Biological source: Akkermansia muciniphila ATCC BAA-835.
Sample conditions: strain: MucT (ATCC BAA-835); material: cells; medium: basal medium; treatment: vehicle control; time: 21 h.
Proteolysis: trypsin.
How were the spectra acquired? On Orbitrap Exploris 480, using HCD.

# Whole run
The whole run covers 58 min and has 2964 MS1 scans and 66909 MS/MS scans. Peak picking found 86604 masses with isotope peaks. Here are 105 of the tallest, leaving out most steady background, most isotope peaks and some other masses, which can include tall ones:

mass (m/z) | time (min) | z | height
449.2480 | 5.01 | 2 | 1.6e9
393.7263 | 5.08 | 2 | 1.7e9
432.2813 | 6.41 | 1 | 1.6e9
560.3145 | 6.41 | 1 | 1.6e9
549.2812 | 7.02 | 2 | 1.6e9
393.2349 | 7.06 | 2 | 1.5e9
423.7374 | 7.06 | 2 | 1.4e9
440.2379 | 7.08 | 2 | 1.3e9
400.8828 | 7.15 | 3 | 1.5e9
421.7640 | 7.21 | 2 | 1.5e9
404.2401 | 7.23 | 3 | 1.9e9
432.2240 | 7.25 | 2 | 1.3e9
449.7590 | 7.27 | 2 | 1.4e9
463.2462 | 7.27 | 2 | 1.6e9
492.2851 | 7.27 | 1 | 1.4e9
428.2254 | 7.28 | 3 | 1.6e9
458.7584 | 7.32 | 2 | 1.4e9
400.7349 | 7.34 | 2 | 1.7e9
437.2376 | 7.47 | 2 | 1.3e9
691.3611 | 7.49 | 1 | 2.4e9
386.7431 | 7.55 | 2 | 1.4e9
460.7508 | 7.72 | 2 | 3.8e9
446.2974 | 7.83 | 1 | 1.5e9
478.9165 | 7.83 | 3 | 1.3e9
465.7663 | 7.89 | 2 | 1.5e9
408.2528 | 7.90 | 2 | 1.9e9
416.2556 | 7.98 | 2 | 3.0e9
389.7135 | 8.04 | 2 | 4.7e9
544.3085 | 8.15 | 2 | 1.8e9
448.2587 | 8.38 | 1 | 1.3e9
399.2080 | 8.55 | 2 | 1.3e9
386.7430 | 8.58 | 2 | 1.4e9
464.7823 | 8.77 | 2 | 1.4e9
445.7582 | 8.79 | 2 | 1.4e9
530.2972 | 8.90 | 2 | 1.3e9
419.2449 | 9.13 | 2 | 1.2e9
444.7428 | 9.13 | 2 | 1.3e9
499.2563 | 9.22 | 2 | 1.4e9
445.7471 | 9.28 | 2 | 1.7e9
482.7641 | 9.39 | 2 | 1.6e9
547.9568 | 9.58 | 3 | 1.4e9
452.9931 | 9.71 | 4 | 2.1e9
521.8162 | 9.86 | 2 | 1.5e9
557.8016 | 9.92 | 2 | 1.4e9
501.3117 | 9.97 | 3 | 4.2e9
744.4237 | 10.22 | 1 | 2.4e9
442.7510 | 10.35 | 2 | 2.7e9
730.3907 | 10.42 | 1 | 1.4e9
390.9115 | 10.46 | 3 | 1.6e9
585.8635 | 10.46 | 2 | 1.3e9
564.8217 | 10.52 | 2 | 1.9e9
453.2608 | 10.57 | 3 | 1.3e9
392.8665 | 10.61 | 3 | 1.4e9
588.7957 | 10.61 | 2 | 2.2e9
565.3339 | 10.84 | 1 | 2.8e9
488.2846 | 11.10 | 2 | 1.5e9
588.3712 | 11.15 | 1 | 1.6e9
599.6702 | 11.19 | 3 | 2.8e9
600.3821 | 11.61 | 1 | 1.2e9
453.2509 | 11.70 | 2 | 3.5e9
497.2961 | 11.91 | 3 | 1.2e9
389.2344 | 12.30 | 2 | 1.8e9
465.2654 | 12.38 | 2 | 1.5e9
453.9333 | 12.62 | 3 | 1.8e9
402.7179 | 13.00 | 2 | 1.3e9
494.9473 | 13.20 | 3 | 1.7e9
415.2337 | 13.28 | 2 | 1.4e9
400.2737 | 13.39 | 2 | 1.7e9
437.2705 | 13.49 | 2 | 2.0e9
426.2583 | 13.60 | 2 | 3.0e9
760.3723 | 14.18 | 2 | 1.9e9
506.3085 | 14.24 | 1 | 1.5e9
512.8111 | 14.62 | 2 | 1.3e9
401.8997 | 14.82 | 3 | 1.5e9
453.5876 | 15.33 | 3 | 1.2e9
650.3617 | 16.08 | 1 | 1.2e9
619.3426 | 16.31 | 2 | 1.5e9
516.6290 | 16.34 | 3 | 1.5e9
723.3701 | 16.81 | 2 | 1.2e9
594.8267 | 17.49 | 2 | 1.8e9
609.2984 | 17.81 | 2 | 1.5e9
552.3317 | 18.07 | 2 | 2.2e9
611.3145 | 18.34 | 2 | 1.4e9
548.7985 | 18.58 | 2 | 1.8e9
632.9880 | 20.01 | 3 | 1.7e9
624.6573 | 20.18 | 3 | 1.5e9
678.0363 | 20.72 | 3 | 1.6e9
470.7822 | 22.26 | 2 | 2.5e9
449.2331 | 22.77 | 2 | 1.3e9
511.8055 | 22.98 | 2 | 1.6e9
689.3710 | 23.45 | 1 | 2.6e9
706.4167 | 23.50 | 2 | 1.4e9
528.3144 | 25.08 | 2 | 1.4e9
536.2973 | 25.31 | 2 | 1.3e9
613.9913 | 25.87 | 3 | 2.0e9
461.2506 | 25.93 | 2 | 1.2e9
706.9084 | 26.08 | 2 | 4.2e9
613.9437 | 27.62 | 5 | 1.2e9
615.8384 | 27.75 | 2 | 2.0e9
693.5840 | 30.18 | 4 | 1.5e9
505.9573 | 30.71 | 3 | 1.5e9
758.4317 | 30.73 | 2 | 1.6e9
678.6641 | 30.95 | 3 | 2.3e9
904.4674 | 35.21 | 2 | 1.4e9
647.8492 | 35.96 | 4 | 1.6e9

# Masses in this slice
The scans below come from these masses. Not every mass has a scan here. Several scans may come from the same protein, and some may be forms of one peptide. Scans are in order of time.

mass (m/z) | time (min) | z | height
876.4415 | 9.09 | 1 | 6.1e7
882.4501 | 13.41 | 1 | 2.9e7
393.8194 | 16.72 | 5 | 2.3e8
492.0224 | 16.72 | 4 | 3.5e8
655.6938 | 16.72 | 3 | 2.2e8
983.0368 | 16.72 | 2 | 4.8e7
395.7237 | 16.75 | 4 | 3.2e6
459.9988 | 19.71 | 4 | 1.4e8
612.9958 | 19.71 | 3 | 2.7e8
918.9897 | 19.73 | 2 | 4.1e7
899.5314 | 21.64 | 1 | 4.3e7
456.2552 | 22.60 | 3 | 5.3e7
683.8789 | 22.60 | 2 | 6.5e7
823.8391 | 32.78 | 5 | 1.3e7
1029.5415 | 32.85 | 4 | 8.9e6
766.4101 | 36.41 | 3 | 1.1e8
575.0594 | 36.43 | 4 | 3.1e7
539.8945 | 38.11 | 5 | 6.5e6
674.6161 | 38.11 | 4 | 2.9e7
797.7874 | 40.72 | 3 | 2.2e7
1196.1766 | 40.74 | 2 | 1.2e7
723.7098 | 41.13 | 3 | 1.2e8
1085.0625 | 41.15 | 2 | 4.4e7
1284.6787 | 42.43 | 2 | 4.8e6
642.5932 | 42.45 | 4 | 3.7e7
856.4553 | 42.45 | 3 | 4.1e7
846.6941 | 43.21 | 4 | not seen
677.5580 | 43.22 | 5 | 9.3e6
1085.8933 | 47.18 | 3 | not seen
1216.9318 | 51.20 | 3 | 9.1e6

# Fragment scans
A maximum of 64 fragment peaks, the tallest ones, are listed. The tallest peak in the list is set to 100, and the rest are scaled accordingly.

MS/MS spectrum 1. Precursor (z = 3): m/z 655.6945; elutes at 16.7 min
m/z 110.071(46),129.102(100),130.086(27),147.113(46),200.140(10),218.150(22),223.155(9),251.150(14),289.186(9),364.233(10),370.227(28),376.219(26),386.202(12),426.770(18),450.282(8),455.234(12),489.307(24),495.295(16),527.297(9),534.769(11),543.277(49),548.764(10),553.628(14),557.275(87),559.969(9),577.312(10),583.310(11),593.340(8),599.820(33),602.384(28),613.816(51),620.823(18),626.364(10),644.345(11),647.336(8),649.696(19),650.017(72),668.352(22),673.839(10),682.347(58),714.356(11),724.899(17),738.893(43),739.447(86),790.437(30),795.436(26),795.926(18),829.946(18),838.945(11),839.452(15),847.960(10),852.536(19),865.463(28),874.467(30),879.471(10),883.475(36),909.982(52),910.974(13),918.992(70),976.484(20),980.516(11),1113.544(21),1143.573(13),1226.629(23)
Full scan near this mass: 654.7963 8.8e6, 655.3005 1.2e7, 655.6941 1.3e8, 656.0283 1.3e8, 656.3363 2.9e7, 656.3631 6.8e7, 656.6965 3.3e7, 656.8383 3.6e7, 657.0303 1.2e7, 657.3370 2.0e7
Sequence: KAADGRDVYHIHIISAAK
Conf.: 99%
Fragment assignments: Imm-H (110.071), y(1)-H2O (129.102), y(1)-NH3 (130.086), y(1) (147.113), b(2) (200.140), y(2) (218.150), int(HI-CO) (223.155), int(HI) (251.150), y(3) (289.186), int(IHI) (364.233), y(7)++ (370.227), y(4) (376.219), b(4) (386.202), y(8)++ (426.770), y(5) (489.307), y(9)++ (495.295), b(10)-NH3++ (548.764), b(10)++ (557.275), y(6) (602.384), b(11)++ (613.816), y(11)++ (626.364), precursor-H2O+++ (649.696), precursor-NH3+++ (650.017), b(12)-NH3++ (673.839), b(12)++ (682.347), b(7) (714.356), b(13)++ (738.893), y(7) (739.447), y(14)++ (790.437), b(14)++ (795.436), b(15)-H2O++ (829.946), b(15)++ (838.945), b(15)++ M+1 (839.452), y(15)++ (847.960), y(8) (852.536), b(16)-H2O++ (865.463), b(16)++ (874.467), y(16)++ (883.475), b(17)++ (909.982), y(17)++ (918.992), b(9) (976.484), b(10) (1113.544), b(11) (1226.629)
Likely also present: APYTTNVDFRK [z=2] - y(3) (450.282), y(7) (879.471), y(8) (980.516), y(9) (1143.573)

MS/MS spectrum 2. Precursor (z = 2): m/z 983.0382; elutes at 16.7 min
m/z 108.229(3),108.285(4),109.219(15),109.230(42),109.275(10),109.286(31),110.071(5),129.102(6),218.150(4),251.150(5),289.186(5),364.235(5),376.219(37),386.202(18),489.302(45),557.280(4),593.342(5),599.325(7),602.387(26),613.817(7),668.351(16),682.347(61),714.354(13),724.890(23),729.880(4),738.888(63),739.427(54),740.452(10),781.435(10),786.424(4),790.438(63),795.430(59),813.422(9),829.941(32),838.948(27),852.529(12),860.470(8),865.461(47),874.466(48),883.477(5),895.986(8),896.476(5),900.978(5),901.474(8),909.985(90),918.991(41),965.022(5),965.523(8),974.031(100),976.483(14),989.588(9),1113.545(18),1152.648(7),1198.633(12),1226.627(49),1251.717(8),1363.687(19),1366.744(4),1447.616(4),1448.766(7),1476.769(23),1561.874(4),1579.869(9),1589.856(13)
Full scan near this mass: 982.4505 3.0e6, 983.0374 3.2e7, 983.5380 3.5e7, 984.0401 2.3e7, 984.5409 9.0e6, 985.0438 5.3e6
The same neutral mass as scan 1, in a different charge state and at about the same time. The peaks in common include scan 1's y(3), y(4), y(5), y(6), y(8), y(14)++, y(16)++ and y(17)++.
Sequence: KAADGRDVYHIHIISAAK
Conf.: 99%
Fragment assignments: Imm-H (110.071), y(1)-H2O (129.102), y(2) (218.150), int(HI) (251.150), y(3) (289.186), int(IHI) (364.235), y(4) (376.219), b(4) (386.202), y(5) (489.302), b(10)++ (557.280), b(6) (599.325), y(6) (602.387), b(11)++ (613.817), b(12)++ (682.347), b(7) (714.354), b(13)-H2O++ (729.880), b(13)++ (738.888), y(14)-H2O++ (781.435), b(14)-H2O++ (786.424), y(14)++ (790.438), b(14)++ (795.430), b(8) (813.422), b(15)-H2O++ (829.941), b(15)++ (838.948), y(8) (852.529), b(16)-H2O++ (865.461), b(16)++ (874.466), y(16)++ (883.477), b(17)-H2O++ (900.978), b(17)-NH3++ (901.474), b(17)++ (909.985), y(17)++ (918.991), precursor-H2O++ (974.031), b(9) (976.483), y(9) (989.588), b(10) (1113.545), y(10) (1152.648), a(11) (1198.633), b(11) (1226.627), y(11) (1251.717), b(12) (1363.687), y(12) (1366.744), a(13) (1448.766), b(13) (1476.769), y(14) (1579.869), b(14) (1589.856)

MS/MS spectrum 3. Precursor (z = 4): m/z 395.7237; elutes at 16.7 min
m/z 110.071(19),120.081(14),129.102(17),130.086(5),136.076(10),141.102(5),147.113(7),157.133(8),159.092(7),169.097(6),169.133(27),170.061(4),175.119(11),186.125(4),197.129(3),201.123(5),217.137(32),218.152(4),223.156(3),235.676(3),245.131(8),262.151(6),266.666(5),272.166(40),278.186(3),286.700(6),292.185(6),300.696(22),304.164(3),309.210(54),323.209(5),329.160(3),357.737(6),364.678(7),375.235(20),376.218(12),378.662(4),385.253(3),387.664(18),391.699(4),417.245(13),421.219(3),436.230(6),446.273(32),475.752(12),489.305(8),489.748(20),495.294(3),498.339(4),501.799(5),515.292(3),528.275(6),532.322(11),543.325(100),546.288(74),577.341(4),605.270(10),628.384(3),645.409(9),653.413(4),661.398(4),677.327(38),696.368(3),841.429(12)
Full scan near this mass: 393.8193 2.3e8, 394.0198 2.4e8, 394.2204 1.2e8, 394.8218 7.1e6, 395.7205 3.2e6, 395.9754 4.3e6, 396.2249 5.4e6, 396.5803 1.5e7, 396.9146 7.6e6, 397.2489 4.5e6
Against scan 1, the neutral mass is about 385.20 Da lighter. The peaks in common include scan 1's y(1), y(2), y(4), y(5) and y(9)++. Moved by the same mass, divided by the ion's charge: scan 1's b(7) to 329.160 (b(3) here), b(10)++ to 364.678 (b(6)++ here), b(11) to 841.429 (b(7) here), b(11)++ to 421.219 (b(7)++ here), b(12)++ to 489.748 (b(8)++ here).
Sequence: GRDVYHIHIISAAK
Conf.: 99%
Fragment assignments: Imm-H (110.071), y(1)-H2O (129.102), y(1)-NH3 (130.086), Imm-Y (136.076), y(1) (147.113), y(2)-NH3 (201.123), y(2) (218.152), y(3)-NH3 (272.166), b(3) (329.160), b(6)++ (364.678), y(4) (376.218), b(7)++ (421.219), y(5) (489.305), b(8)++ (489.748), y(9)++ (495.294), b(9)++ (546.288), b(7) (841.429)

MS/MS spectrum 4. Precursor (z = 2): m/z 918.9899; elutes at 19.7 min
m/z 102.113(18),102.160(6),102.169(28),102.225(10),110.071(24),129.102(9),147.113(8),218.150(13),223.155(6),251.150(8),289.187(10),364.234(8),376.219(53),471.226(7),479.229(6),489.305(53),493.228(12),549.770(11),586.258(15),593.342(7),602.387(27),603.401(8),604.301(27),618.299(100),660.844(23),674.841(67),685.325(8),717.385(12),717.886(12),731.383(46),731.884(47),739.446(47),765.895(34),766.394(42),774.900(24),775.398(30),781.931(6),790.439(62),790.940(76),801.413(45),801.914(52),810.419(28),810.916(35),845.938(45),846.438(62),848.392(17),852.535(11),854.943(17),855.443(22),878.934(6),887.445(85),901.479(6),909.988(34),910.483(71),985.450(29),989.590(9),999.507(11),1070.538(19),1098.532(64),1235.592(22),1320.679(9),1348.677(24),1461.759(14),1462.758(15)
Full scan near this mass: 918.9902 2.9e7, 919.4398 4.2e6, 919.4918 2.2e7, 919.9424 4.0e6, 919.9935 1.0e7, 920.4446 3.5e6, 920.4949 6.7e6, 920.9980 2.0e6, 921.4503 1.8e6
Compared with scan 1, this peptide measures about 128.10 Da lighter. Shared peaks include scan 1's y(2), y(3), y(4), y(5), y(6), y(7), y(8) and y(14)++. Shifted by that mass, divided by the ion's charge: that scan's b(7) to 586.258 (b(6) here), b(9) to 848.392 (b(8) here), b(10) to 985.450 (b(9) here), b(10)++ to 493.228 (b(9)++ here), b(11) to 1098.532 (b(10) here).
Sequence: AADGRDVYHIHIISAAK
Conf.: 99%
Fragment assignments: Imm-H (110.071), y(1)-H2O (129.102), y(1) (147.113), y(2) (218.150), int(HI-CO) (223.155), int(HI) (251.150), y(3) (289.187), int(IHI) (364.234), y(4) (376.219), b(5) (471.226), y(5) (489.305), b(9)++ (493.228), b(10)++ (549.770), b(6) (586.258), y(6) (602.387), b(11)++ (618.299), b(12)++ (674.841), b(7) (685.325), b(13)++ (731.383), b(13)++ M+1 (731.884), y(7) (739.446), b(14)-H2O++ (765.895), b(14)-H2O++ M+1 (766.394), b(14)++ (774.900), b(14)++ M+1 (775.398), y(14)-NH3++ (781.931), y(14)++ (790.439), y(14)++ M+1 (790.940), b(15)-H2O++ (801.413), b(15)-H2O++ M+1 (801.914), b(15)++ (810.419), b(15)++ M+1 (810.916), b(16)++ (845.938), b(16)++ M+1 (846.438), b(8) (848.392), y(8) (852.535), precursor-H2O++ (909.988), precursor-NH3++ (910.483), b(9) (985.450), y(9) (989.590), a(10) (1070.538), b(10) (1098.532), b(11) (1235.592), a(12) (1320.679), b(12) (1348.677), b(13) (1461.759), b(13) M+1 (1462.758)

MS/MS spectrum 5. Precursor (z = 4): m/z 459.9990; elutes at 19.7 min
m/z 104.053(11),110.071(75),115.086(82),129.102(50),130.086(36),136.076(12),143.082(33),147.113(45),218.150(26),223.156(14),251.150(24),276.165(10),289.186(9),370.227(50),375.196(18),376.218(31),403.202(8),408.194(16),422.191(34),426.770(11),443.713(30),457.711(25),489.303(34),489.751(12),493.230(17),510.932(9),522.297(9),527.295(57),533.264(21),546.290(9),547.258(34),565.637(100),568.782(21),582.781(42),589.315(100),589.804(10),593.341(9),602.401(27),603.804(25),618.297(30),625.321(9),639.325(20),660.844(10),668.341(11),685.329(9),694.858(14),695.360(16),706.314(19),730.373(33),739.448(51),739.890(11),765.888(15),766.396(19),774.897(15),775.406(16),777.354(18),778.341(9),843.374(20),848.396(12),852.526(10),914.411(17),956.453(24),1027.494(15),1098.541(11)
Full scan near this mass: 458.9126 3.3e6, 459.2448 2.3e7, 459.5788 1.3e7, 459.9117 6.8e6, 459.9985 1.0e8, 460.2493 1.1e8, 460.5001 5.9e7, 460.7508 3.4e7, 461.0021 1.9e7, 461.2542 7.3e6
Same neutral mass as scan 4, in a different charge state and at about the same time. Recurring here: scan 4's b(14)++, y(1), y(2), y(3), y(4), y(5), y(7) and y(8).
Sequence: AADGRDVYHIHIISAAK
Conf.: 99%
Fragment assignments: Imm-H (110.071), a(2) (115.086), y(1)-H2O (129.102), y(1)-NH3 (130.086), Imm-Y (136.076), b(2) (143.082), y(1) (147.113), y(2) (218.150), int(HI-CO) (223.156), int(HI) (251.150), y(3) (289.186), y(7)++ (370.227), y(4) (376.218), y(8)++ (426.770), y(5) (489.303), b(9)++ (493.230), y(14)+++ (527.295), y(15)+++ (565.637), y(16)+++ (589.315), b(11)++ (618.297), b(7) (685.329), y(7) (739.448), b(14)-H2O++ (765.888), b(14)-NH3++ (766.396), b(14)++ (774.897), b(8) (848.396), y(8) (852.526), b(10) (1098.541)

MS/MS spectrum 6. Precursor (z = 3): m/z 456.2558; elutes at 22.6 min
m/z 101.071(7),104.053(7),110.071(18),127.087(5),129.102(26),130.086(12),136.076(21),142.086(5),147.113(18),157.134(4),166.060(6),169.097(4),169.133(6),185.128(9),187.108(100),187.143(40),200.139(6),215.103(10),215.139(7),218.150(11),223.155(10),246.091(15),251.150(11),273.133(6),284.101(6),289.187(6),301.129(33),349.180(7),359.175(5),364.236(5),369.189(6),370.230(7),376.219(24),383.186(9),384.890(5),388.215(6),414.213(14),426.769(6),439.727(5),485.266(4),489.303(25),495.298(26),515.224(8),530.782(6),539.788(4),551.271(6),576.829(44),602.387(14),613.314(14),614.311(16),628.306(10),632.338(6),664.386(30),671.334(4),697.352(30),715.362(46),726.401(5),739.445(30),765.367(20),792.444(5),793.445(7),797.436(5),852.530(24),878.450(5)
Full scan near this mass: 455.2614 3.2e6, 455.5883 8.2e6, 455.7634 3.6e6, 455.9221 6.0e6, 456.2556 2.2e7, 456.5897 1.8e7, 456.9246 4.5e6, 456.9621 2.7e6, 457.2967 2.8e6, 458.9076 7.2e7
Compared with scan 3, the neutral mass is about 213.12 Da lighter. The peaks in common include scan 3's y(1), y(2), y(4), y(5) and y(9)++. Shifted by that mass, divided by the ion's charge: scan 3's b(7) to 628.306 (b(5) here), b(8)++ to 383.186 (b(6)++ here), b(9)++ to 439.727 (b(7)++ here).
Sequence: DVYHIHIISAAK
Conf.: 99%
Fragment assignments: Imm-H (110.071), y(1)-H2O (129.102), y(1)-NH3 (130.086), Imm-Y (136.076), y(1) (147.113), a(2) (187.108), y(2)-H2O (200.139), b(2) (215.103), y(2) (218.150), int(HI-CO) (223.155), int(HI) (251.150), int(YH-CO) (273.133), y(3) (289.187), int(YH) (301.129), int(IHI) (364.236), y(7)++ (370.230), y(4) (376.219), b(6)++ (383.186), y(10)+++ (384.890), int(YHI) (414.213), y(8)++ (426.769), b(7)++ (439.727), y(5) (489.303), y(9)++ (495.298), b(4) (515.224), b(9)-H2O++ (530.782), b(9)++ (539.788), int(YHIH) (551.271), y(10)++ (576.829), y(6) (602.387), b(5) (628.306), y(7) (739.445), b(6) (765.367), y(8) (852.530), b(7) (878.450)

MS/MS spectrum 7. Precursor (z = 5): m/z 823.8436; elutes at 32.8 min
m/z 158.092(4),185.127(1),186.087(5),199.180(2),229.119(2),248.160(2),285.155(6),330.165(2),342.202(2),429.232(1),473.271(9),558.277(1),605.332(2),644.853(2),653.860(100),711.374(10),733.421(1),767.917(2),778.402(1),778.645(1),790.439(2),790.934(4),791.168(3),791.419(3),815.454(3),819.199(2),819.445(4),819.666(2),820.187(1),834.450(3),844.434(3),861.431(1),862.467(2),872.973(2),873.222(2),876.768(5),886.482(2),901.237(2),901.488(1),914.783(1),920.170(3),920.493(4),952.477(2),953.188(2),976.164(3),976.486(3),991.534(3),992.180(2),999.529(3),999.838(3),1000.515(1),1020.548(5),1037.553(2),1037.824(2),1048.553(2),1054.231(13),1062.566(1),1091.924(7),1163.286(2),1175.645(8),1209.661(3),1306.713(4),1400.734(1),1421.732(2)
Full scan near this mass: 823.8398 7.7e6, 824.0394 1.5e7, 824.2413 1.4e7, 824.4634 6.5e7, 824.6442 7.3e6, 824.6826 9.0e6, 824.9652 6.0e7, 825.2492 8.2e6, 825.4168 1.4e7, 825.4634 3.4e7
Sequence: NAVETLDVITSDVTGIHATGRKAADGRDVYHIHIISAAK
Conf.: 90%
Fragment assignments: a(2) (158.092), b(2) (186.087), b(3) (285.155), int(VET) (330.165), int(TLDV) (429.232), y(14)++ (790.439), y(25)+++ (886.482), y(26)+++ (920.170), y(27)+++ (953.188), y(28)+++ (991.534), y(29)+++ (1020.548), y(30)+++ (1054.231), y(31)+++ (1091.924), y(33)+++ (1163.286), y(22)++ (1175.645)
Likely also present: LLDPPLHEFLPQTK [z=2] - y(2) (248.160), b(3) (342.202), y(4) (473.271), y(6) (733.421), y(7) (862.467), y(8) (999.529), b(9) (1062.566), y(10) (1209.661), y(11) (1306.713)

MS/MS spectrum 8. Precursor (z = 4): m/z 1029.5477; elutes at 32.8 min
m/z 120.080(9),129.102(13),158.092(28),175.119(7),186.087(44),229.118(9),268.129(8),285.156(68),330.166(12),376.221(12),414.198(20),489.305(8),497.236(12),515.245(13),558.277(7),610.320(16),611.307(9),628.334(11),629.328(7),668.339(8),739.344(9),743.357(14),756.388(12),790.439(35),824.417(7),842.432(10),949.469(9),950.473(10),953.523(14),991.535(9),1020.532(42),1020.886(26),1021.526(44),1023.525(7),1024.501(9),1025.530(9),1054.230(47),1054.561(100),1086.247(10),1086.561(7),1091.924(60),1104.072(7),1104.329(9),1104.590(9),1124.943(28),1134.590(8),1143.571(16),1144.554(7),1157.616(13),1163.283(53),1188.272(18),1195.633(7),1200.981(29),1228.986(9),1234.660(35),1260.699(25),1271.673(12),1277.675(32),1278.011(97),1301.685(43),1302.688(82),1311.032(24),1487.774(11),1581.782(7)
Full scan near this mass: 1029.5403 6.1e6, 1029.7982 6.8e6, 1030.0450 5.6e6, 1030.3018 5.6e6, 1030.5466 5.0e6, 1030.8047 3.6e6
Same neutral mass as scan 7, at another charge and at about the same time. Shared peaks include scan 7's b(2), b(3), y(14)++, y(28)+++, y(29)+++, y(30)+++, y(31)+++ and y(33)+++.
Sequence: NAVETLDVITSDVTGIHATGRKAADGRDVYHIHIISAAK
Conf.: 90%
Fragment assignments: y(1)-H2O (129.102), a(2) (158.092), b(2) (186.087), int(VE) (229.118), b(3)-NH3 (268.129), b(3) (285.156), int(VET) (330.166), y(4) (376.221), b(4) (414.198), y(5) (489.305), b(5)-H2O (497.236), b(5) (515.245), b(6)-H2O (610.320), b(6)-NH3 (611.307), b(6) (628.334), b(7) (743.357), y(14)++ (790.439), b(8)-H2O (824.417), b(8) (842.432), y(28)+++ (991.535), y(29)+++ (1020.532), y(30)+++ (1054.230), y(30)+++ M+1 (1054.561), y(31)+++ (1091.924), y(32)+++ (1124.943), y(33)+++ (1163.283), y(34)+++ (1200.981), y(35)+++ (1234.660), y(36)+++ (1277.675), y(36)+++ M+1 (1278.011)

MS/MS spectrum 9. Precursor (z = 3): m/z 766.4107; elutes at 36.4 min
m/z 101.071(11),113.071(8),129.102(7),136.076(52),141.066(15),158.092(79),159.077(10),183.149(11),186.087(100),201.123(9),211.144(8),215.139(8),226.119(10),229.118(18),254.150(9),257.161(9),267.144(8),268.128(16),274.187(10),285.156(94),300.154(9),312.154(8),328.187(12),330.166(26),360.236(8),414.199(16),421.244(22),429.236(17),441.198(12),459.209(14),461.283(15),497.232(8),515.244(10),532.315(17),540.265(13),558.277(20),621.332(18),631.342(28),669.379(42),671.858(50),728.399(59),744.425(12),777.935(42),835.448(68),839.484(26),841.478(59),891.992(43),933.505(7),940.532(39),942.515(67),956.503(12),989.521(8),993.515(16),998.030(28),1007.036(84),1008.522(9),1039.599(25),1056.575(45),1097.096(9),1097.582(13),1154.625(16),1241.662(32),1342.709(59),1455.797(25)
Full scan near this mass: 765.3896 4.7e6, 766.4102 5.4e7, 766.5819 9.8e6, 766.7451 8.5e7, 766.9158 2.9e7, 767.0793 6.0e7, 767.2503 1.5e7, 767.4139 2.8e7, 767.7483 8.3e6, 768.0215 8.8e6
Compared with scan 8, this peptide measures about 1817.95 Da lighter. Recurring here: scan 8's b(2), b(3), b(4) and b(5).
Sequence: NAVETLDVITSDVTGIHATGRK
Conf.: 99%
Fragment assignments: y(1)-H2O (129.102), int(TG-H2O) (141.066), a(2) (158.092), int(TG) (159.077), b(2) (186.087), int(VT) (201.123), int(TL) (215.139), int(VE) (229.118), a(3) (257.161), b(3)-H2O (267.144), b(3)-NH3 (268.128), b(3) (285.156), int(AVE) (300.154), int(VET-H2O) (312.154), int(LDV) (328.187), int(VET) (330.166), y(3) (360.236), b(4) (414.199), int(TLDV) (429.236), int(ETLD) (459.209), y(4) (461.283), b(5)-H2O (497.232), b(5) (515.244), y(5) (532.315), y(12)++ (621.332), y(6) (669.379), y(13)++ (671.858), y(14)++ (728.399), y(15)++ (777.935), y(16)++ (835.448), y(8) (839.484), y(17)++ (891.992), y(18)-H2O++ (933.505), y(9) (940.532), y(18)++ (942.515), y(19)-H2O++ (998.030), y(19)++ (1007.036), y(10) (1039.599), y(11) (1154.625), y(12) (1241.662), y(13) (1342.709), y(14) (1455.797)

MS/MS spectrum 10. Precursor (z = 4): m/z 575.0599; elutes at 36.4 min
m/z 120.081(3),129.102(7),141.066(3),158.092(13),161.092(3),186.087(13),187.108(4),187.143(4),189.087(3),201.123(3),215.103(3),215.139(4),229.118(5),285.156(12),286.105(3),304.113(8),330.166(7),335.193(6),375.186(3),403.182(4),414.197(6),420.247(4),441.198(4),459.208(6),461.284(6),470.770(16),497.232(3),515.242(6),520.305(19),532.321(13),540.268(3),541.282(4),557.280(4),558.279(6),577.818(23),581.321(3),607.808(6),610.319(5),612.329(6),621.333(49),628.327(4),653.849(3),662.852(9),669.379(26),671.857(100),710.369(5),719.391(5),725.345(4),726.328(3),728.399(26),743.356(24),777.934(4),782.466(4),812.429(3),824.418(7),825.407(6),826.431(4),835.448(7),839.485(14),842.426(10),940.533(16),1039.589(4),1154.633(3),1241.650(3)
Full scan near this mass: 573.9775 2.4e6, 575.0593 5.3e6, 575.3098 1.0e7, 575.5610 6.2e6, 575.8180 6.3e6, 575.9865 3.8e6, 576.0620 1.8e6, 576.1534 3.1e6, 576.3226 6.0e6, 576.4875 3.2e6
The same neutral mass as scan 9, in a different charge state and at about the same time. Recurring here: that scan's y(9), y(11), y(12), y(12)++, y(13)++, y(14)++, y(15)++ and y(16)++.
Sequence: NAVETLDVITSDVTGIHATGRK
Conf.: 99%
Fragment assignments: y(1)-H2O (129.102), a(2) (158.092), int(TS-CO) (161.092), b(2) (186.087), int(DV-CO) (187.108), int(TL-CO) (187.143), int(TS) (189.087), int(VT) (201.123), int(DV) (215.103), int(TL) (215.139), int(VE) (229.118), b(3) (285.156), int(TSD-H2O) (286.105), int(TSD) (304.113), int(VET) (330.166), y(6)++ (335.193), int(TSDV) (403.182), b(4) (414.197), y(8)++ (420.247), int(ETLD) (459.208), y(4) (461.284), y(9)++ (470.770), b(5)-H2O (497.232), b(5) (515.242), y(10)++ (520.305), y(5) (532.321), y(11)++ (577.818), b(6)-H2O (610.319), y(12)-H2O++ (612.329), y(12)++ (621.333), b(6) (628.327), y(13)-H2O++ (662.852), y(6) (669.379), y(13)++ (671.857), y(14)-H2O++ (719.391), b(7)-H2O (725.345), b(7)-NH3 (726.328), y(14)++ (728.399), b(7) (743.356), y(15)++ (777.934), y(7) (782.466), b(8)-H2O (824.418), y(16)++ (835.448), y(8) (839.485), b(8) (842.426), y(9) (940.533), y(11) (1154.633), y(12) (1241.650)

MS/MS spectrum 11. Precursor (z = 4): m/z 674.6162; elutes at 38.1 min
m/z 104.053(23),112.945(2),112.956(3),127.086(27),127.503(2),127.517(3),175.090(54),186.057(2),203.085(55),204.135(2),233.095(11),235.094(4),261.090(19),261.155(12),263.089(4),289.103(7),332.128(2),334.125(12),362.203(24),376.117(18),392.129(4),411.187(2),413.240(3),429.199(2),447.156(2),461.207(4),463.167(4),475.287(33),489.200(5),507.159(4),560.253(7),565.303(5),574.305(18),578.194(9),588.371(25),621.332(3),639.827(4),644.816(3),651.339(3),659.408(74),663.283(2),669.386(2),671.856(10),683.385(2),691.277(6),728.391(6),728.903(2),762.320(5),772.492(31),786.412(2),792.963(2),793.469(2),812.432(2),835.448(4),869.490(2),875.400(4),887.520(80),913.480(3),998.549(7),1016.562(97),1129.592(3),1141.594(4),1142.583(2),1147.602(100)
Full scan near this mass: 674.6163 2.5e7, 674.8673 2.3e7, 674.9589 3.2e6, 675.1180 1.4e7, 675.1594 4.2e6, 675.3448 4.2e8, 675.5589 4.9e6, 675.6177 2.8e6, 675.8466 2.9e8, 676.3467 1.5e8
Relative to scan 10, the neutral mass is about 398.23 Da heavier. Recurring here: that scan's y(6), y(12)++, y(13)++, y(14)++ and y(16)++. Moved by the same mass: scan 10's b(3) to 683.385 (b(6) here), b(4) to 812.432 (b(7) here), b(5) to 913.480 (b(8) here), b(7) to 1141.594 (b(10) here).
Sequence: ELRNAVETLDVITSDVTGIHATGRK
Conf.: 90%
Fragment assignments: y(12)++ (621.332), y(6) (669.386), y(13)++ (671.856), b(6) (683.385), y(14)++ (728.391), b(7) (812.432), y(16)++ (835.448), b(8) (913.480), b(10) (1141.594)
Likely also present: AMMEDIAILTGGK [z=2] - b(2) (203.085), y(2) (204.135), y(3) (261.155), b(3) (334.125), y(4) (362.203), b(4) (463.167), y(5) (475.287), b(5) (578.194), y(6) (588.371), y(7) (659.408), b(6) (691.277), b(7) (762.320), y(8) (772.492), b(8) (875.400), y(9) (887.520), y(10) (1016.562), y(11) (1147.602)

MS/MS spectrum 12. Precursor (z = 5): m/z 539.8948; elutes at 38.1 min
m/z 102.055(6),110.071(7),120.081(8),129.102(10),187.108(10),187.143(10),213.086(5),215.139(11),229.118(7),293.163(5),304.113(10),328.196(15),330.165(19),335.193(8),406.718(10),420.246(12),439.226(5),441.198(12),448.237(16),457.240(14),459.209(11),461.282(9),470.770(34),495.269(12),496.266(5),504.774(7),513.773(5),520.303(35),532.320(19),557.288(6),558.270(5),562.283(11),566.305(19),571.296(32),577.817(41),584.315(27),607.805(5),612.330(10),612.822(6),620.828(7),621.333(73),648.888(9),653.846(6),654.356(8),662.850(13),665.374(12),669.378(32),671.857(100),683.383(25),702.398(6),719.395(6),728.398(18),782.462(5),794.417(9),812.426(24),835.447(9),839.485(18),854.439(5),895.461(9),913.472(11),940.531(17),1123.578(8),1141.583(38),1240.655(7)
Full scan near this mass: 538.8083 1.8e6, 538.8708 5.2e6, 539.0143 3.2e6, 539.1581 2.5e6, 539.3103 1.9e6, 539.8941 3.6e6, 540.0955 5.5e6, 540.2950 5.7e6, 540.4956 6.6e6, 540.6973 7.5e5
The same neutral mass as scan 11, in a different charge state and at about the same time. The peaks in common include scan 11's b(7), b(8), b(10), y(6), y(12)++, y(13)++, y(14)++ and y(16)++.
Sequence: ELRNAVETLDVITSDVTGIHATGRK
Conf.: 99%
Fragment assignments: a(1) (102.055), Imm-H (110.071), y(1)-H2O (129.102), a(2) (215.139), int(VE) (229.118), int(TSD) (304.113), int(VET) (330.165), y(6)++ (335.193), b(7)++ (406.718), y(8)++ (420.246), y(13)+++ (448.237), b(8)++ (457.240), int(ETLD) (459.209), y(4) (461.282), y(9)++ (470.770), b(4)-H2O (495.269), b(9)-H2O++ (504.774), y(10)++ (520.303), y(5) (532.320), b(5)-H2O (566.305), b(10)++ (571.296), y(11)++ (577.817), b(5) (584.315), y(12)-H2O++ (612.330), y(12)-NH3++ (612.822), b(11)++ (620.828), y(12)++ (621.333), y(13)-H2O++ (662.850), b(6)-H2O (665.374), y(6) (669.378), y(13)++ (671.857), b(6) (683.383), y(14)++ (728.398), y(7) (782.462), b(7)-H2O (794.417), b(7) (812.426), y(16)++ (835.447), y(8) (839.485), b(8)-H2O (895.461), b(8) (913.472), y(9) (940.531), b(10)-H2O (1123.578), b(10) (1141.583), b(11) (1240.655)

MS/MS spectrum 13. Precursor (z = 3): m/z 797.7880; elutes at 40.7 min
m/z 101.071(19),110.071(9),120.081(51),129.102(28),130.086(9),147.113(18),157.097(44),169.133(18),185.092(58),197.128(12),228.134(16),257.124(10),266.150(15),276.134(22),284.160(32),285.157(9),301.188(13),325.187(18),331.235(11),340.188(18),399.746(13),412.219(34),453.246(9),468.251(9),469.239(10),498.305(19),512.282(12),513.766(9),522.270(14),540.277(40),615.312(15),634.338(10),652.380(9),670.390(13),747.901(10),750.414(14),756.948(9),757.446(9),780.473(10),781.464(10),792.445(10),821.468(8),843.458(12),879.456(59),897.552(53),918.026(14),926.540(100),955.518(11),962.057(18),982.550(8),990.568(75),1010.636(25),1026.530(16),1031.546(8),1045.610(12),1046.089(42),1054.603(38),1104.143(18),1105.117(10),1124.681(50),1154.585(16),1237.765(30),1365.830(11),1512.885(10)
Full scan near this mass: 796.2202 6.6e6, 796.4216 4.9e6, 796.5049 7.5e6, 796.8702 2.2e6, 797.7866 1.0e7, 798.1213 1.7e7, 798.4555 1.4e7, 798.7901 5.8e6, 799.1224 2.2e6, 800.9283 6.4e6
Sequence: SPVQGAPLEFQLNLVPVRDALK
Conf.: 85%
Runners-up: PSVQGAPLEFQLNLVPVRDALK (15%)
Fragment assignments, assuming the first: Imm-Q (101.071), Imm-F (120.081), y(1)-H2O (129.102), y(1)-NH3 (130.086), y(1) (147.113), a(2) (157.097), int(PV-CO) (169.133), b(2) (185.092), int(PV) (197.128), int(VQ) (228.134), int(QGA) (257.124), b(3)-H2O (266.150), int(FQ) (276.134), b(3) (284.160), int(VQG) (285.157), int(PVQ) (325.187), y(3) (331.235), int(PLE) (340.188), y(7)++ (399.746), b(4) (412.219), int(PVQGA) (453.246), b(5) (469.239), a(6) (512.282), b(6)-H2O (522.270), b(6) (540.277), int(PLEFQ) (615.312), int(PVRDAL) (652.380), b(8) (750.414), y(13)++ (756.948), y(13)++ M+1 (757.446), y(7)-H2O (780.473), y(7)-NH3 (781.464), y(14)++ (821.468), b(9) (879.456), y(8) (897.552), y(16)-NH3++ (918.026), y(16)++ (926.540), y(17)++ (962.057), y(18)++ (990.568), y(9) (1010.636), b(10) (1026.530), y(19)-NH3++ (1046.089), y(19)++ (1054.603), y(10) (1124.681), b(11) (1154.585), y(11) (1237.765), y(12) (1365.830), y(13) (1512.885)

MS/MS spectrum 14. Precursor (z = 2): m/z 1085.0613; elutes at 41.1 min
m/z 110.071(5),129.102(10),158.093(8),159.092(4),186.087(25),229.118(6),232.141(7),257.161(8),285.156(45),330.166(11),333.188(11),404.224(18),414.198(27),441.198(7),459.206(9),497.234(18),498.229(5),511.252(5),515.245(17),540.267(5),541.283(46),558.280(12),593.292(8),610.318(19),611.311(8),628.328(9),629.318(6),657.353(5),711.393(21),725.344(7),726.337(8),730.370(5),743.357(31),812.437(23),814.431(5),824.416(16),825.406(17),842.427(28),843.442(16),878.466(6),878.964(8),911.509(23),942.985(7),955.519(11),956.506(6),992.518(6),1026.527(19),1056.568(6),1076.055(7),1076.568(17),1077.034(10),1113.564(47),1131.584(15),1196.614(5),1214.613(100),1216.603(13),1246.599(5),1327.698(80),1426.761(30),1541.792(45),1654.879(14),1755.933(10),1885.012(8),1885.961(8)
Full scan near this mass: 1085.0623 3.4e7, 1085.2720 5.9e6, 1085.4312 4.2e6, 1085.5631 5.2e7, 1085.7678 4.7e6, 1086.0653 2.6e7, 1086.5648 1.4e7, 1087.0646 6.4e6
Relative to scan 9, this peptide measures about 128.10 Da lighter. Shared peaks include scan 9's b(2), b(3), b(4) and b(5). Shifted by that mass: that scan's y(3) to 232.141 (y(2) here), y(4) to 333.188 (y(3) here), y(6) to 541.283 (y(5) here), y(8) to 711.393 (y(7) here), y(9) to 812.437 (y(8) here).
Sequence: NAVETLDVITSDVTGIHATGR
Conf.: 99%
Fragment assignments: Imm-H (110.071), a(2) (158.093), b(2) (186.087), int(VE) (229.118), y(2) (232.141), a(3) (257.161), b(3) (285.156), int(VET) (330.166), y(3) (333.188), y(4) (404.224), b(4) (414.198), int(ETLD) (459.206), b(5)-H2O (497.234), b(5) (515.245), y(5) (541.283), b(6)-H2O (610.318), b(6)-NH3 (611.311), b(6) (628.328), y(7) (711.393), b(7)-H2O (725.344), b(7)-NH3 (726.337), b(7) (743.357), y(8) (812.437), a(8) (814.431), b(8)-H2O (824.416), b(8)-NH3 (825.406), b(8) (842.427), y(17)++ (878.466), y(17)++ M+1 (878.964), y(9) (911.509), y(18)++ (942.985), b(9) (955.519), y(19)++ (992.518), y(10) (1026.527), b(10) (1056.568), precursor-H2O++ (1076.055), y(11) (1113.564), y(12)-H2O (1196.614), y(12) (1214.613), y(13) (1327.698), y(14) (1426.761), y(15) (1541.792), y(16) (1654.879), y(17) (1755.933)

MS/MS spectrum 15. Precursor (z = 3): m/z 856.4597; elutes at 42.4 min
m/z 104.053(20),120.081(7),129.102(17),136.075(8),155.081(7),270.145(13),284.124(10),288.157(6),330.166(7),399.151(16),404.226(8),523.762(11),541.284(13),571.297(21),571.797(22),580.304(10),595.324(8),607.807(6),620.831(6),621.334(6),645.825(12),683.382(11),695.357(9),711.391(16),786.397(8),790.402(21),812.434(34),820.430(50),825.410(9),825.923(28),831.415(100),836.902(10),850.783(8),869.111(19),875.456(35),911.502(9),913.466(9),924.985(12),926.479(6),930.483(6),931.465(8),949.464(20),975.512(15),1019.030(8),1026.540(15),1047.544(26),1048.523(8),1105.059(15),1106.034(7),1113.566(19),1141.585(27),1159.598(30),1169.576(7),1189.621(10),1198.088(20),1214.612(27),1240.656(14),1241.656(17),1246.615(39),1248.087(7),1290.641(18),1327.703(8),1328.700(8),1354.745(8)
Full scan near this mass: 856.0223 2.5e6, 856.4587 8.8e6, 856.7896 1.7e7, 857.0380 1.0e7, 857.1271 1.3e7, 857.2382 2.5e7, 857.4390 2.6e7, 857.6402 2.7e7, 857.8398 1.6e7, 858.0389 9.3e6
Relative to scan 11, the neutral mass is about 128.08 Da lighter. The peaks in common include that scan's b(6), b(7), b(8) and b(10). Moved by the same mass, divided by the ion's charge: scan 11's y(13)++ to 607.807 (y(12)++ here).
Sequence: ELRNAVETLDVITSDVTGIHATGR
Conf.: 90%
Fragment assignments: int(VET) (330.166), y(4) (404.226), y(5) (541.284), b(10)++ (571.297), b(10)++ M+1 (571.797), y(12)++ (607.807), b(11)++ (620.831), b(11)++ M+1 (621.334), b(6) (683.382), y(7) (711.391), b(7) (812.434), precursor-NH3+++ (850.783), y(9) (911.502), b(8) (913.466), y(20)-H2O++ (1019.030), y(11) (1113.566), b(10) (1141.585), b(22)-H2O++ (1159.598), y(12) (1214.612), b(11) (1240.656), b(11) M+1 (1241.656), y(13) (1327.703), y(13) M+1 (1328.700)

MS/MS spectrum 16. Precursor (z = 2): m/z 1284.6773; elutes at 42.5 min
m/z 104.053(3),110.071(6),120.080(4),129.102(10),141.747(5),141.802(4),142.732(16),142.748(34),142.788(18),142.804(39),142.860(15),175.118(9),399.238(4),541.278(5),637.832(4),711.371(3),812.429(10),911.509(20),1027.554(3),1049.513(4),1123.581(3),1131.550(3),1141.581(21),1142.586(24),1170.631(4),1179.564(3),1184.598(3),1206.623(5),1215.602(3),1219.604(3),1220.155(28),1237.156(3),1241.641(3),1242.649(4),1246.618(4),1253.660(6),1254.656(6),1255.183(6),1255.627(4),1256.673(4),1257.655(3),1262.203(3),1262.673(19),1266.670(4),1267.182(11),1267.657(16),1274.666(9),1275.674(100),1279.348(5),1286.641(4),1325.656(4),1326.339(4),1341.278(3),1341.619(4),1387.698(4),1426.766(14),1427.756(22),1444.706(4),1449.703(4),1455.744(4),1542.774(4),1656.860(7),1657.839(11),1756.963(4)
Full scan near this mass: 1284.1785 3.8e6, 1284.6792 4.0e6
Sequence: ELRNAVETLDVITSDVTGIHATGR selected as M+1
Conf.: 65%
Runners-up: ELRN(+0.98)AVETLDVITSDVTGIHATGR (10%)
Fragment assignments, assuming the first: Imm-H (110.071), y(1) (175.118), b(3) (399.238), y(5) (541.278), b(7) (812.429), y(9) (911.509), b(10)-H2O (1123.581), b(10) (1141.581), b(10) M+1 (1142.586), precursor-NH3++ (1275.674), y(14) (1426.766), b(15) (1656.860)

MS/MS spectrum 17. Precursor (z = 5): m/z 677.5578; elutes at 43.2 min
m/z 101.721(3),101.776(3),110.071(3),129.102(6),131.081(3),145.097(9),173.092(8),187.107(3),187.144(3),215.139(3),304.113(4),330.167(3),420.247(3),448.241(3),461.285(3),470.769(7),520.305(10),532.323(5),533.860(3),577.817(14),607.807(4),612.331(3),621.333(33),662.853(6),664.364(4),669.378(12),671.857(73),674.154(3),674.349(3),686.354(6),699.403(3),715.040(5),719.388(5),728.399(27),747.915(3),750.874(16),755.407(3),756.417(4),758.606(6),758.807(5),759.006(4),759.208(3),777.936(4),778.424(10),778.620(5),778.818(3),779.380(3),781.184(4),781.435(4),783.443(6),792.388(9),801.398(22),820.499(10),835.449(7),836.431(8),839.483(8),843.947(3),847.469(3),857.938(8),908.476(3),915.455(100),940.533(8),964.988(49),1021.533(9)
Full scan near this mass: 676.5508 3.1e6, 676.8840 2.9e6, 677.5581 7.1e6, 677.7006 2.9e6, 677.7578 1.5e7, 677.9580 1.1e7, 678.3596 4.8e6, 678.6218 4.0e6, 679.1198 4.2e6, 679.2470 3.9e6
Against scan 12, this peptide measures about 688.32 Da heavier. Shared peaks include that scan's y(9)++, y(10)++, y(11)++, y(12)++, y(13)++, y(13)+++, y(14)++ and y(16)++. Moved by the same mass, divided by the ion's charge: that scan's b(7)++ to 750.874 (b(14)++ here), b(8)++ to 801.398 (b(15)++ here), b(10)++ to 915.455 (b(17)++ here), b(11)++ to 964.988 (b(18)++ here).
Sequence: SAAESSRELRNAVETLDVITSDVTGIHATGRK
Conf.: 90%
Fragment assignments: Imm-H (110.071), y(1)-H2O (129.102), a(2) (131.081), int(AT-CO) (145.097), int(AT) (173.092), int(TL-CO) (187.144), int(TL) (215.139), int(ESS) (304.113), int(VET) (330.167), y(8)++ (420.247), y(13)+++ (448.241), y(4) (461.285), y(9)++ (470.769), y(10)++ (520.305), y(5) (532.323), y(11)++ (577.817), y(12)-H2O++ (612.331), y(12)++ (621.333), y(13)-H2O++ (662.853), y(6) (669.378), y(13)++ (671.857), precursor-NH3^5 (674.154), precursor-NH3^5 M+1 (674.349), b(13)++ (686.354), b(20)+++ (715.040), y(14)-H2O++ (719.388), y(14)++ (728.399), b(14)++ (750.874), y(15)++ (777.936), b(15)-H2O++ (792.388), b(15)++ (801.398), y(16)++ (835.449), y(8) (839.483), b(16)++ (857.938), b(17)++ (915.455), y(9) (940.533), b(18)++ (964.988), b(19)++ (1021.533)

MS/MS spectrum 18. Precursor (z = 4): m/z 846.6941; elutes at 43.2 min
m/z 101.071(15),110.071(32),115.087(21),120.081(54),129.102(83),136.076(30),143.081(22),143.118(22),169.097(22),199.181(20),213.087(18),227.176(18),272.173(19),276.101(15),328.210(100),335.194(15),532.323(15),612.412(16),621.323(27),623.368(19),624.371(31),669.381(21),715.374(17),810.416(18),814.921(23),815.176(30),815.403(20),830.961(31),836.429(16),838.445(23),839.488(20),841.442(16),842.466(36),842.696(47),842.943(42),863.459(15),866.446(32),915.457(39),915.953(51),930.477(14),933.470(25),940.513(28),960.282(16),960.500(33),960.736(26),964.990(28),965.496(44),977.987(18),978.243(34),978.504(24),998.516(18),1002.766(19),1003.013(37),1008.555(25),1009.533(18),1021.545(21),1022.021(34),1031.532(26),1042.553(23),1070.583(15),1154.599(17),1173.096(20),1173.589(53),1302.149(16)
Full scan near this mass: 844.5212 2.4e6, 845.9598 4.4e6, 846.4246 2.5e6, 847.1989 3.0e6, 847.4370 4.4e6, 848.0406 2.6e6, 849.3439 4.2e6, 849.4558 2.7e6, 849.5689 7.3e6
Same neutral mass as scan 17, in a different charge state and at about the same time. Shared peaks include that scan's b(17)++, b(18)++, y(5), y(6) and y(8).
Sequence: SAAESSRELRNAVETLDVITSDVTGIHATGRK
Conf.: 90%
Fragment assignments: Imm-H (110.071), y(1)-H2O (129.102), y(6)++ (335.194), y(5) (532.323), y(6) (669.381), y(8) (839.488), b(17)++ (915.457), b(17)++ M+1 (915.953), b(18)++ (964.990), b(18)++ M+1 (965.496), y(19)-NH3++ (998.516), b(22)++ (1173.096), b(22)++ M+1 (1173.589)

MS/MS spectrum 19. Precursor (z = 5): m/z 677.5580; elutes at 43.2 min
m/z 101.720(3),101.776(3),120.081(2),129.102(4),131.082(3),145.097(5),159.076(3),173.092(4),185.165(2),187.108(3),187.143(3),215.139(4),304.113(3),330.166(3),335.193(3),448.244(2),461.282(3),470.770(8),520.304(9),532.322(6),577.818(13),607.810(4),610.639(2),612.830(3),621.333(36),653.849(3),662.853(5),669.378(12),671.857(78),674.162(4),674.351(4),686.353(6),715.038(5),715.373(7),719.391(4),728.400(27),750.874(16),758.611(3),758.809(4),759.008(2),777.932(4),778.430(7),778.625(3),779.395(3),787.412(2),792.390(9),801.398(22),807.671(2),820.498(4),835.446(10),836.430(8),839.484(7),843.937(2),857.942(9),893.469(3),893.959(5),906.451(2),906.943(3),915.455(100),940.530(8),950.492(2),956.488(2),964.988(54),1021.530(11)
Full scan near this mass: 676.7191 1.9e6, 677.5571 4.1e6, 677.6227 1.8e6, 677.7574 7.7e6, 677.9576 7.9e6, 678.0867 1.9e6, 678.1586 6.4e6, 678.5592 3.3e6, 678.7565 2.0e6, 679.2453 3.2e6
Same precursor as scan 17 and at about the same time. The peaks in common include that scan's y(10)++, y(11)++, y(12)++, y(13)++, y(13)+++, y(14)++, y(15)++ and y(16)++.
Sequence: SAAESSRELRNAVETLDVITSDVTGIHATGRK
Conf.: 99%
Fragment assignments: y(1)-H2O (129.102), a(2) (131.082), int(AT-CO) (145.097), b(2) (159.076), int(AT) (173.092), int(TL-CO) (187.143), int(TL) (215.139), int(ESS) (304.113), int(VET) (330.166), y(6)++ (335.193), y(13)+++ (448.244), y(4) (461.282), y(9)++ (470.770), y(10)++ (520.304), y(5) (532.322), y(11)++ (577.818), b(17)+++ (610.639), y(12)++ (621.333), y(13)-H2O++ (662.853), y(6) (669.378), y(13)++ (671.857), b(13)++ (686.353), b(20)+++ (715.038), b(20)+++ M+1 (715.373), y(14)-H2O++ (719.391), y(14)++ (728.400), b(14)++ (750.874), y(15)++ (777.932), y(15)++ M+1 (778.430), b(15)-H2O++ (792.390), b(15)++ (801.398), y(16)++ (835.446), y(8) (839.484), b(16)++ (857.942), b(17)-H2O++ (906.451), b(17)-NH3++ (906.943), b(17)++ (915.455), y(9) (940.530), b(18)++ (964.988), b(19)++ (1021.530)

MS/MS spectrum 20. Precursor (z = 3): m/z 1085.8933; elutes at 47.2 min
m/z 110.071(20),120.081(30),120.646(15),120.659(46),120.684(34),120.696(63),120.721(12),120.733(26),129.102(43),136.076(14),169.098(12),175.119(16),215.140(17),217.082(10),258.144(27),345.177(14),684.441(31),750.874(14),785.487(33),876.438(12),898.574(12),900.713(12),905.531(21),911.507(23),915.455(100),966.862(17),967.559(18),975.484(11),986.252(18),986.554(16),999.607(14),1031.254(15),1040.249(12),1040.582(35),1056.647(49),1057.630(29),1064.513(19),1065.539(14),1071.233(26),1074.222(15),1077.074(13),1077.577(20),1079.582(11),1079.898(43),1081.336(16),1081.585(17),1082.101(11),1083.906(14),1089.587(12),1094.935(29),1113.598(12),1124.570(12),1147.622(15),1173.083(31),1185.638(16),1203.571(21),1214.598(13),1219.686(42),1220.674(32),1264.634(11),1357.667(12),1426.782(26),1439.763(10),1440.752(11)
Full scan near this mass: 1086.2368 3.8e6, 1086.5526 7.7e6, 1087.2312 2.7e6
Sequence: SAAESSRELRNAVETLDVITSDVTGIHATGR
Conf.: 60%
Fragment assignments: Imm-H (110.071), y(1) (175.119), int(VTG) (258.144), b(14)++ (750.874), y(9) (911.507), b(17)++ (915.455), precursor-H2O+++ (1079.898), b(22)++ (1173.083), b(24)-NH3++ (1264.634), y(27)-NH3++ (1440.752)

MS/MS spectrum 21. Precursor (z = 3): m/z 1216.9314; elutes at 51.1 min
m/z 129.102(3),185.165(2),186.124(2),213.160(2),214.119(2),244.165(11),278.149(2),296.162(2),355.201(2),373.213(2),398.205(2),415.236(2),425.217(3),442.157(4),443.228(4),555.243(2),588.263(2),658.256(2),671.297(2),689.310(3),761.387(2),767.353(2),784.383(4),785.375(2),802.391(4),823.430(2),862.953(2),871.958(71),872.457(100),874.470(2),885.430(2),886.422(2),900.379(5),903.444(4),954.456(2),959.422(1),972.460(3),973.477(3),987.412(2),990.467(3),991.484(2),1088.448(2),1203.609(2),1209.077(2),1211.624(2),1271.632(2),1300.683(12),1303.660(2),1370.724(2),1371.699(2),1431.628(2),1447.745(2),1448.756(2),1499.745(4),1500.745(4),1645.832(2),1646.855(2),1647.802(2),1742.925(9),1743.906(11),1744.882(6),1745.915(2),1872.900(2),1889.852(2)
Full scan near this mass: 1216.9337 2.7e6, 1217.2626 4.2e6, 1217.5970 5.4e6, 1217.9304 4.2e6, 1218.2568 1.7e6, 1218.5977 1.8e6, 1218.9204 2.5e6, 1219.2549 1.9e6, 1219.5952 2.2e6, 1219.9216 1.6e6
Sequence: no confident match

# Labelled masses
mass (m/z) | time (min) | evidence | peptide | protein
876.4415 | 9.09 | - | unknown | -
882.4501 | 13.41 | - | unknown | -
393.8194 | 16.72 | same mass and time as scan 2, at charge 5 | KAADGRDVYHIHIISAAK | Uncharacterized protein (B2UNY1)
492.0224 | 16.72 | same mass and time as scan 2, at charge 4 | KAADGRDVYHIHIISAAK | Uncharacterized protein (B2UNY1)
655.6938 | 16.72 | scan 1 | KAADGRDVYHIHIISAAK | Uncharacterized protein (B2UNY1)
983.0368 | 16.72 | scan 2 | KAADGRDVYHIHIISAAK | Uncharacterized protein (B2UNY1)
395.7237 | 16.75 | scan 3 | GRDVYHIHIISAAK | Uncharacterized protein (B2UNY1)
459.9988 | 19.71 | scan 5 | AADGRDVYHIHIISAAK | Uncharacterized protein (B2UNY1)
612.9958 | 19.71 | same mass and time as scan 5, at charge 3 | AADGRDVYHIHIISAAK | Uncharacterized protein (B2UNY1)
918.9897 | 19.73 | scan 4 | AADGRDVYHIHIISAAK | Uncharacterized protein (B2UNY1)
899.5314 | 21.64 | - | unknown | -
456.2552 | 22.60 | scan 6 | DVYHIHIISAAK | Uncharacterized protein (B2UNY1)
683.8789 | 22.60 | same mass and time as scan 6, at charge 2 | DVYHIHIISAAK | Uncharacterized protein (B2UNY1)
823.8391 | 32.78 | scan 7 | NAVETLDVITSDVTGIHATGRKAADGRDVYHIHIISAAK | Uncharacterized protein (B2UNY1)
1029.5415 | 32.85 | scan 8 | NAVETLDVITSDVTGIHATGRKAADGRDVYHIHIISAAK | Uncharacterized protein (B2UNY1)
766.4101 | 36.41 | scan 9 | NAVETLDVITSDVTGIHATGRK | Uncharacterized protein (B2UNY1)
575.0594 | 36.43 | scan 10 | NAVETLDVITSDVTGIHATGRK | Uncharacterized protein (B2UNY1)
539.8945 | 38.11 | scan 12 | ELRNAVETLDVITSDVTGIHATGRK | Uncharacterized protein (B2UNY1)
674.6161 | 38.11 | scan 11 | ELRNAVETLDVITSDVTGIHATGRK | Uncharacterized protein (B2UNY1)
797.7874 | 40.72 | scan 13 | SPVQGAPLEFQLNLVPVRDALK | Uncharacterized protein (B2UNY1)
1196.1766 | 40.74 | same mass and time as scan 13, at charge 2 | SPVQGAPLEFQLNLVPVRDALK | Uncharacterized protein (B2UNY1)
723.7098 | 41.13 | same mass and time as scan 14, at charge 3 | NAVETLDVITSDVTGIHATGR | Uncharacterized protein (B2UNY1)
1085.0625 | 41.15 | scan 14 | NAVETLDVITSDVTGIHATGR | Uncharacterized protein (B2UNY1)
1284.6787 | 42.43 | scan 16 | ELRNAVETLDVITSDVTGIHATGR selected as M+1 (uncertain) | Uncharacterized protein (B2UNY1), if the peptide is right
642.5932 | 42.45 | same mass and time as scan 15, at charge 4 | ELRNAVETLDVITSDVTGIHATGR | Uncharacterized protein (B2UNY1)
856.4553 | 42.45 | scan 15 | ELRNAVETLDVITSDVTGIHATGR | Uncharacterized protein (B2UNY1)
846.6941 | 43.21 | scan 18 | SAAESSRELRNAVETLDVITSDVTGIHATGRK | Uncharacterized protein (B2UNY1)
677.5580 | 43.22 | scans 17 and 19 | SAAESSRELRNAVETLDVITSDVTGIHATGRK | Uncharacterized protein (B2UNY1)
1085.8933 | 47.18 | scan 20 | SAAESSRELRNAVETLDVITSDVTGIHATGR (uncertain) | Uncharacterized protein (B2UNY1), if the peptide is right
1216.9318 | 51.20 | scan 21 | unknown | -

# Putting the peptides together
- Scans 1, 2, 3, 4, 5, 6, 7, 8, 9, 10, 11, 12, 13, 14, 15, 17, 18 and 19: 11 peptides of Uncharacterized protein (Amuc_0513, B2UNY1). These scans cover residues 663-733 of its 733 residues. Scans 16 and 20 may belong here too.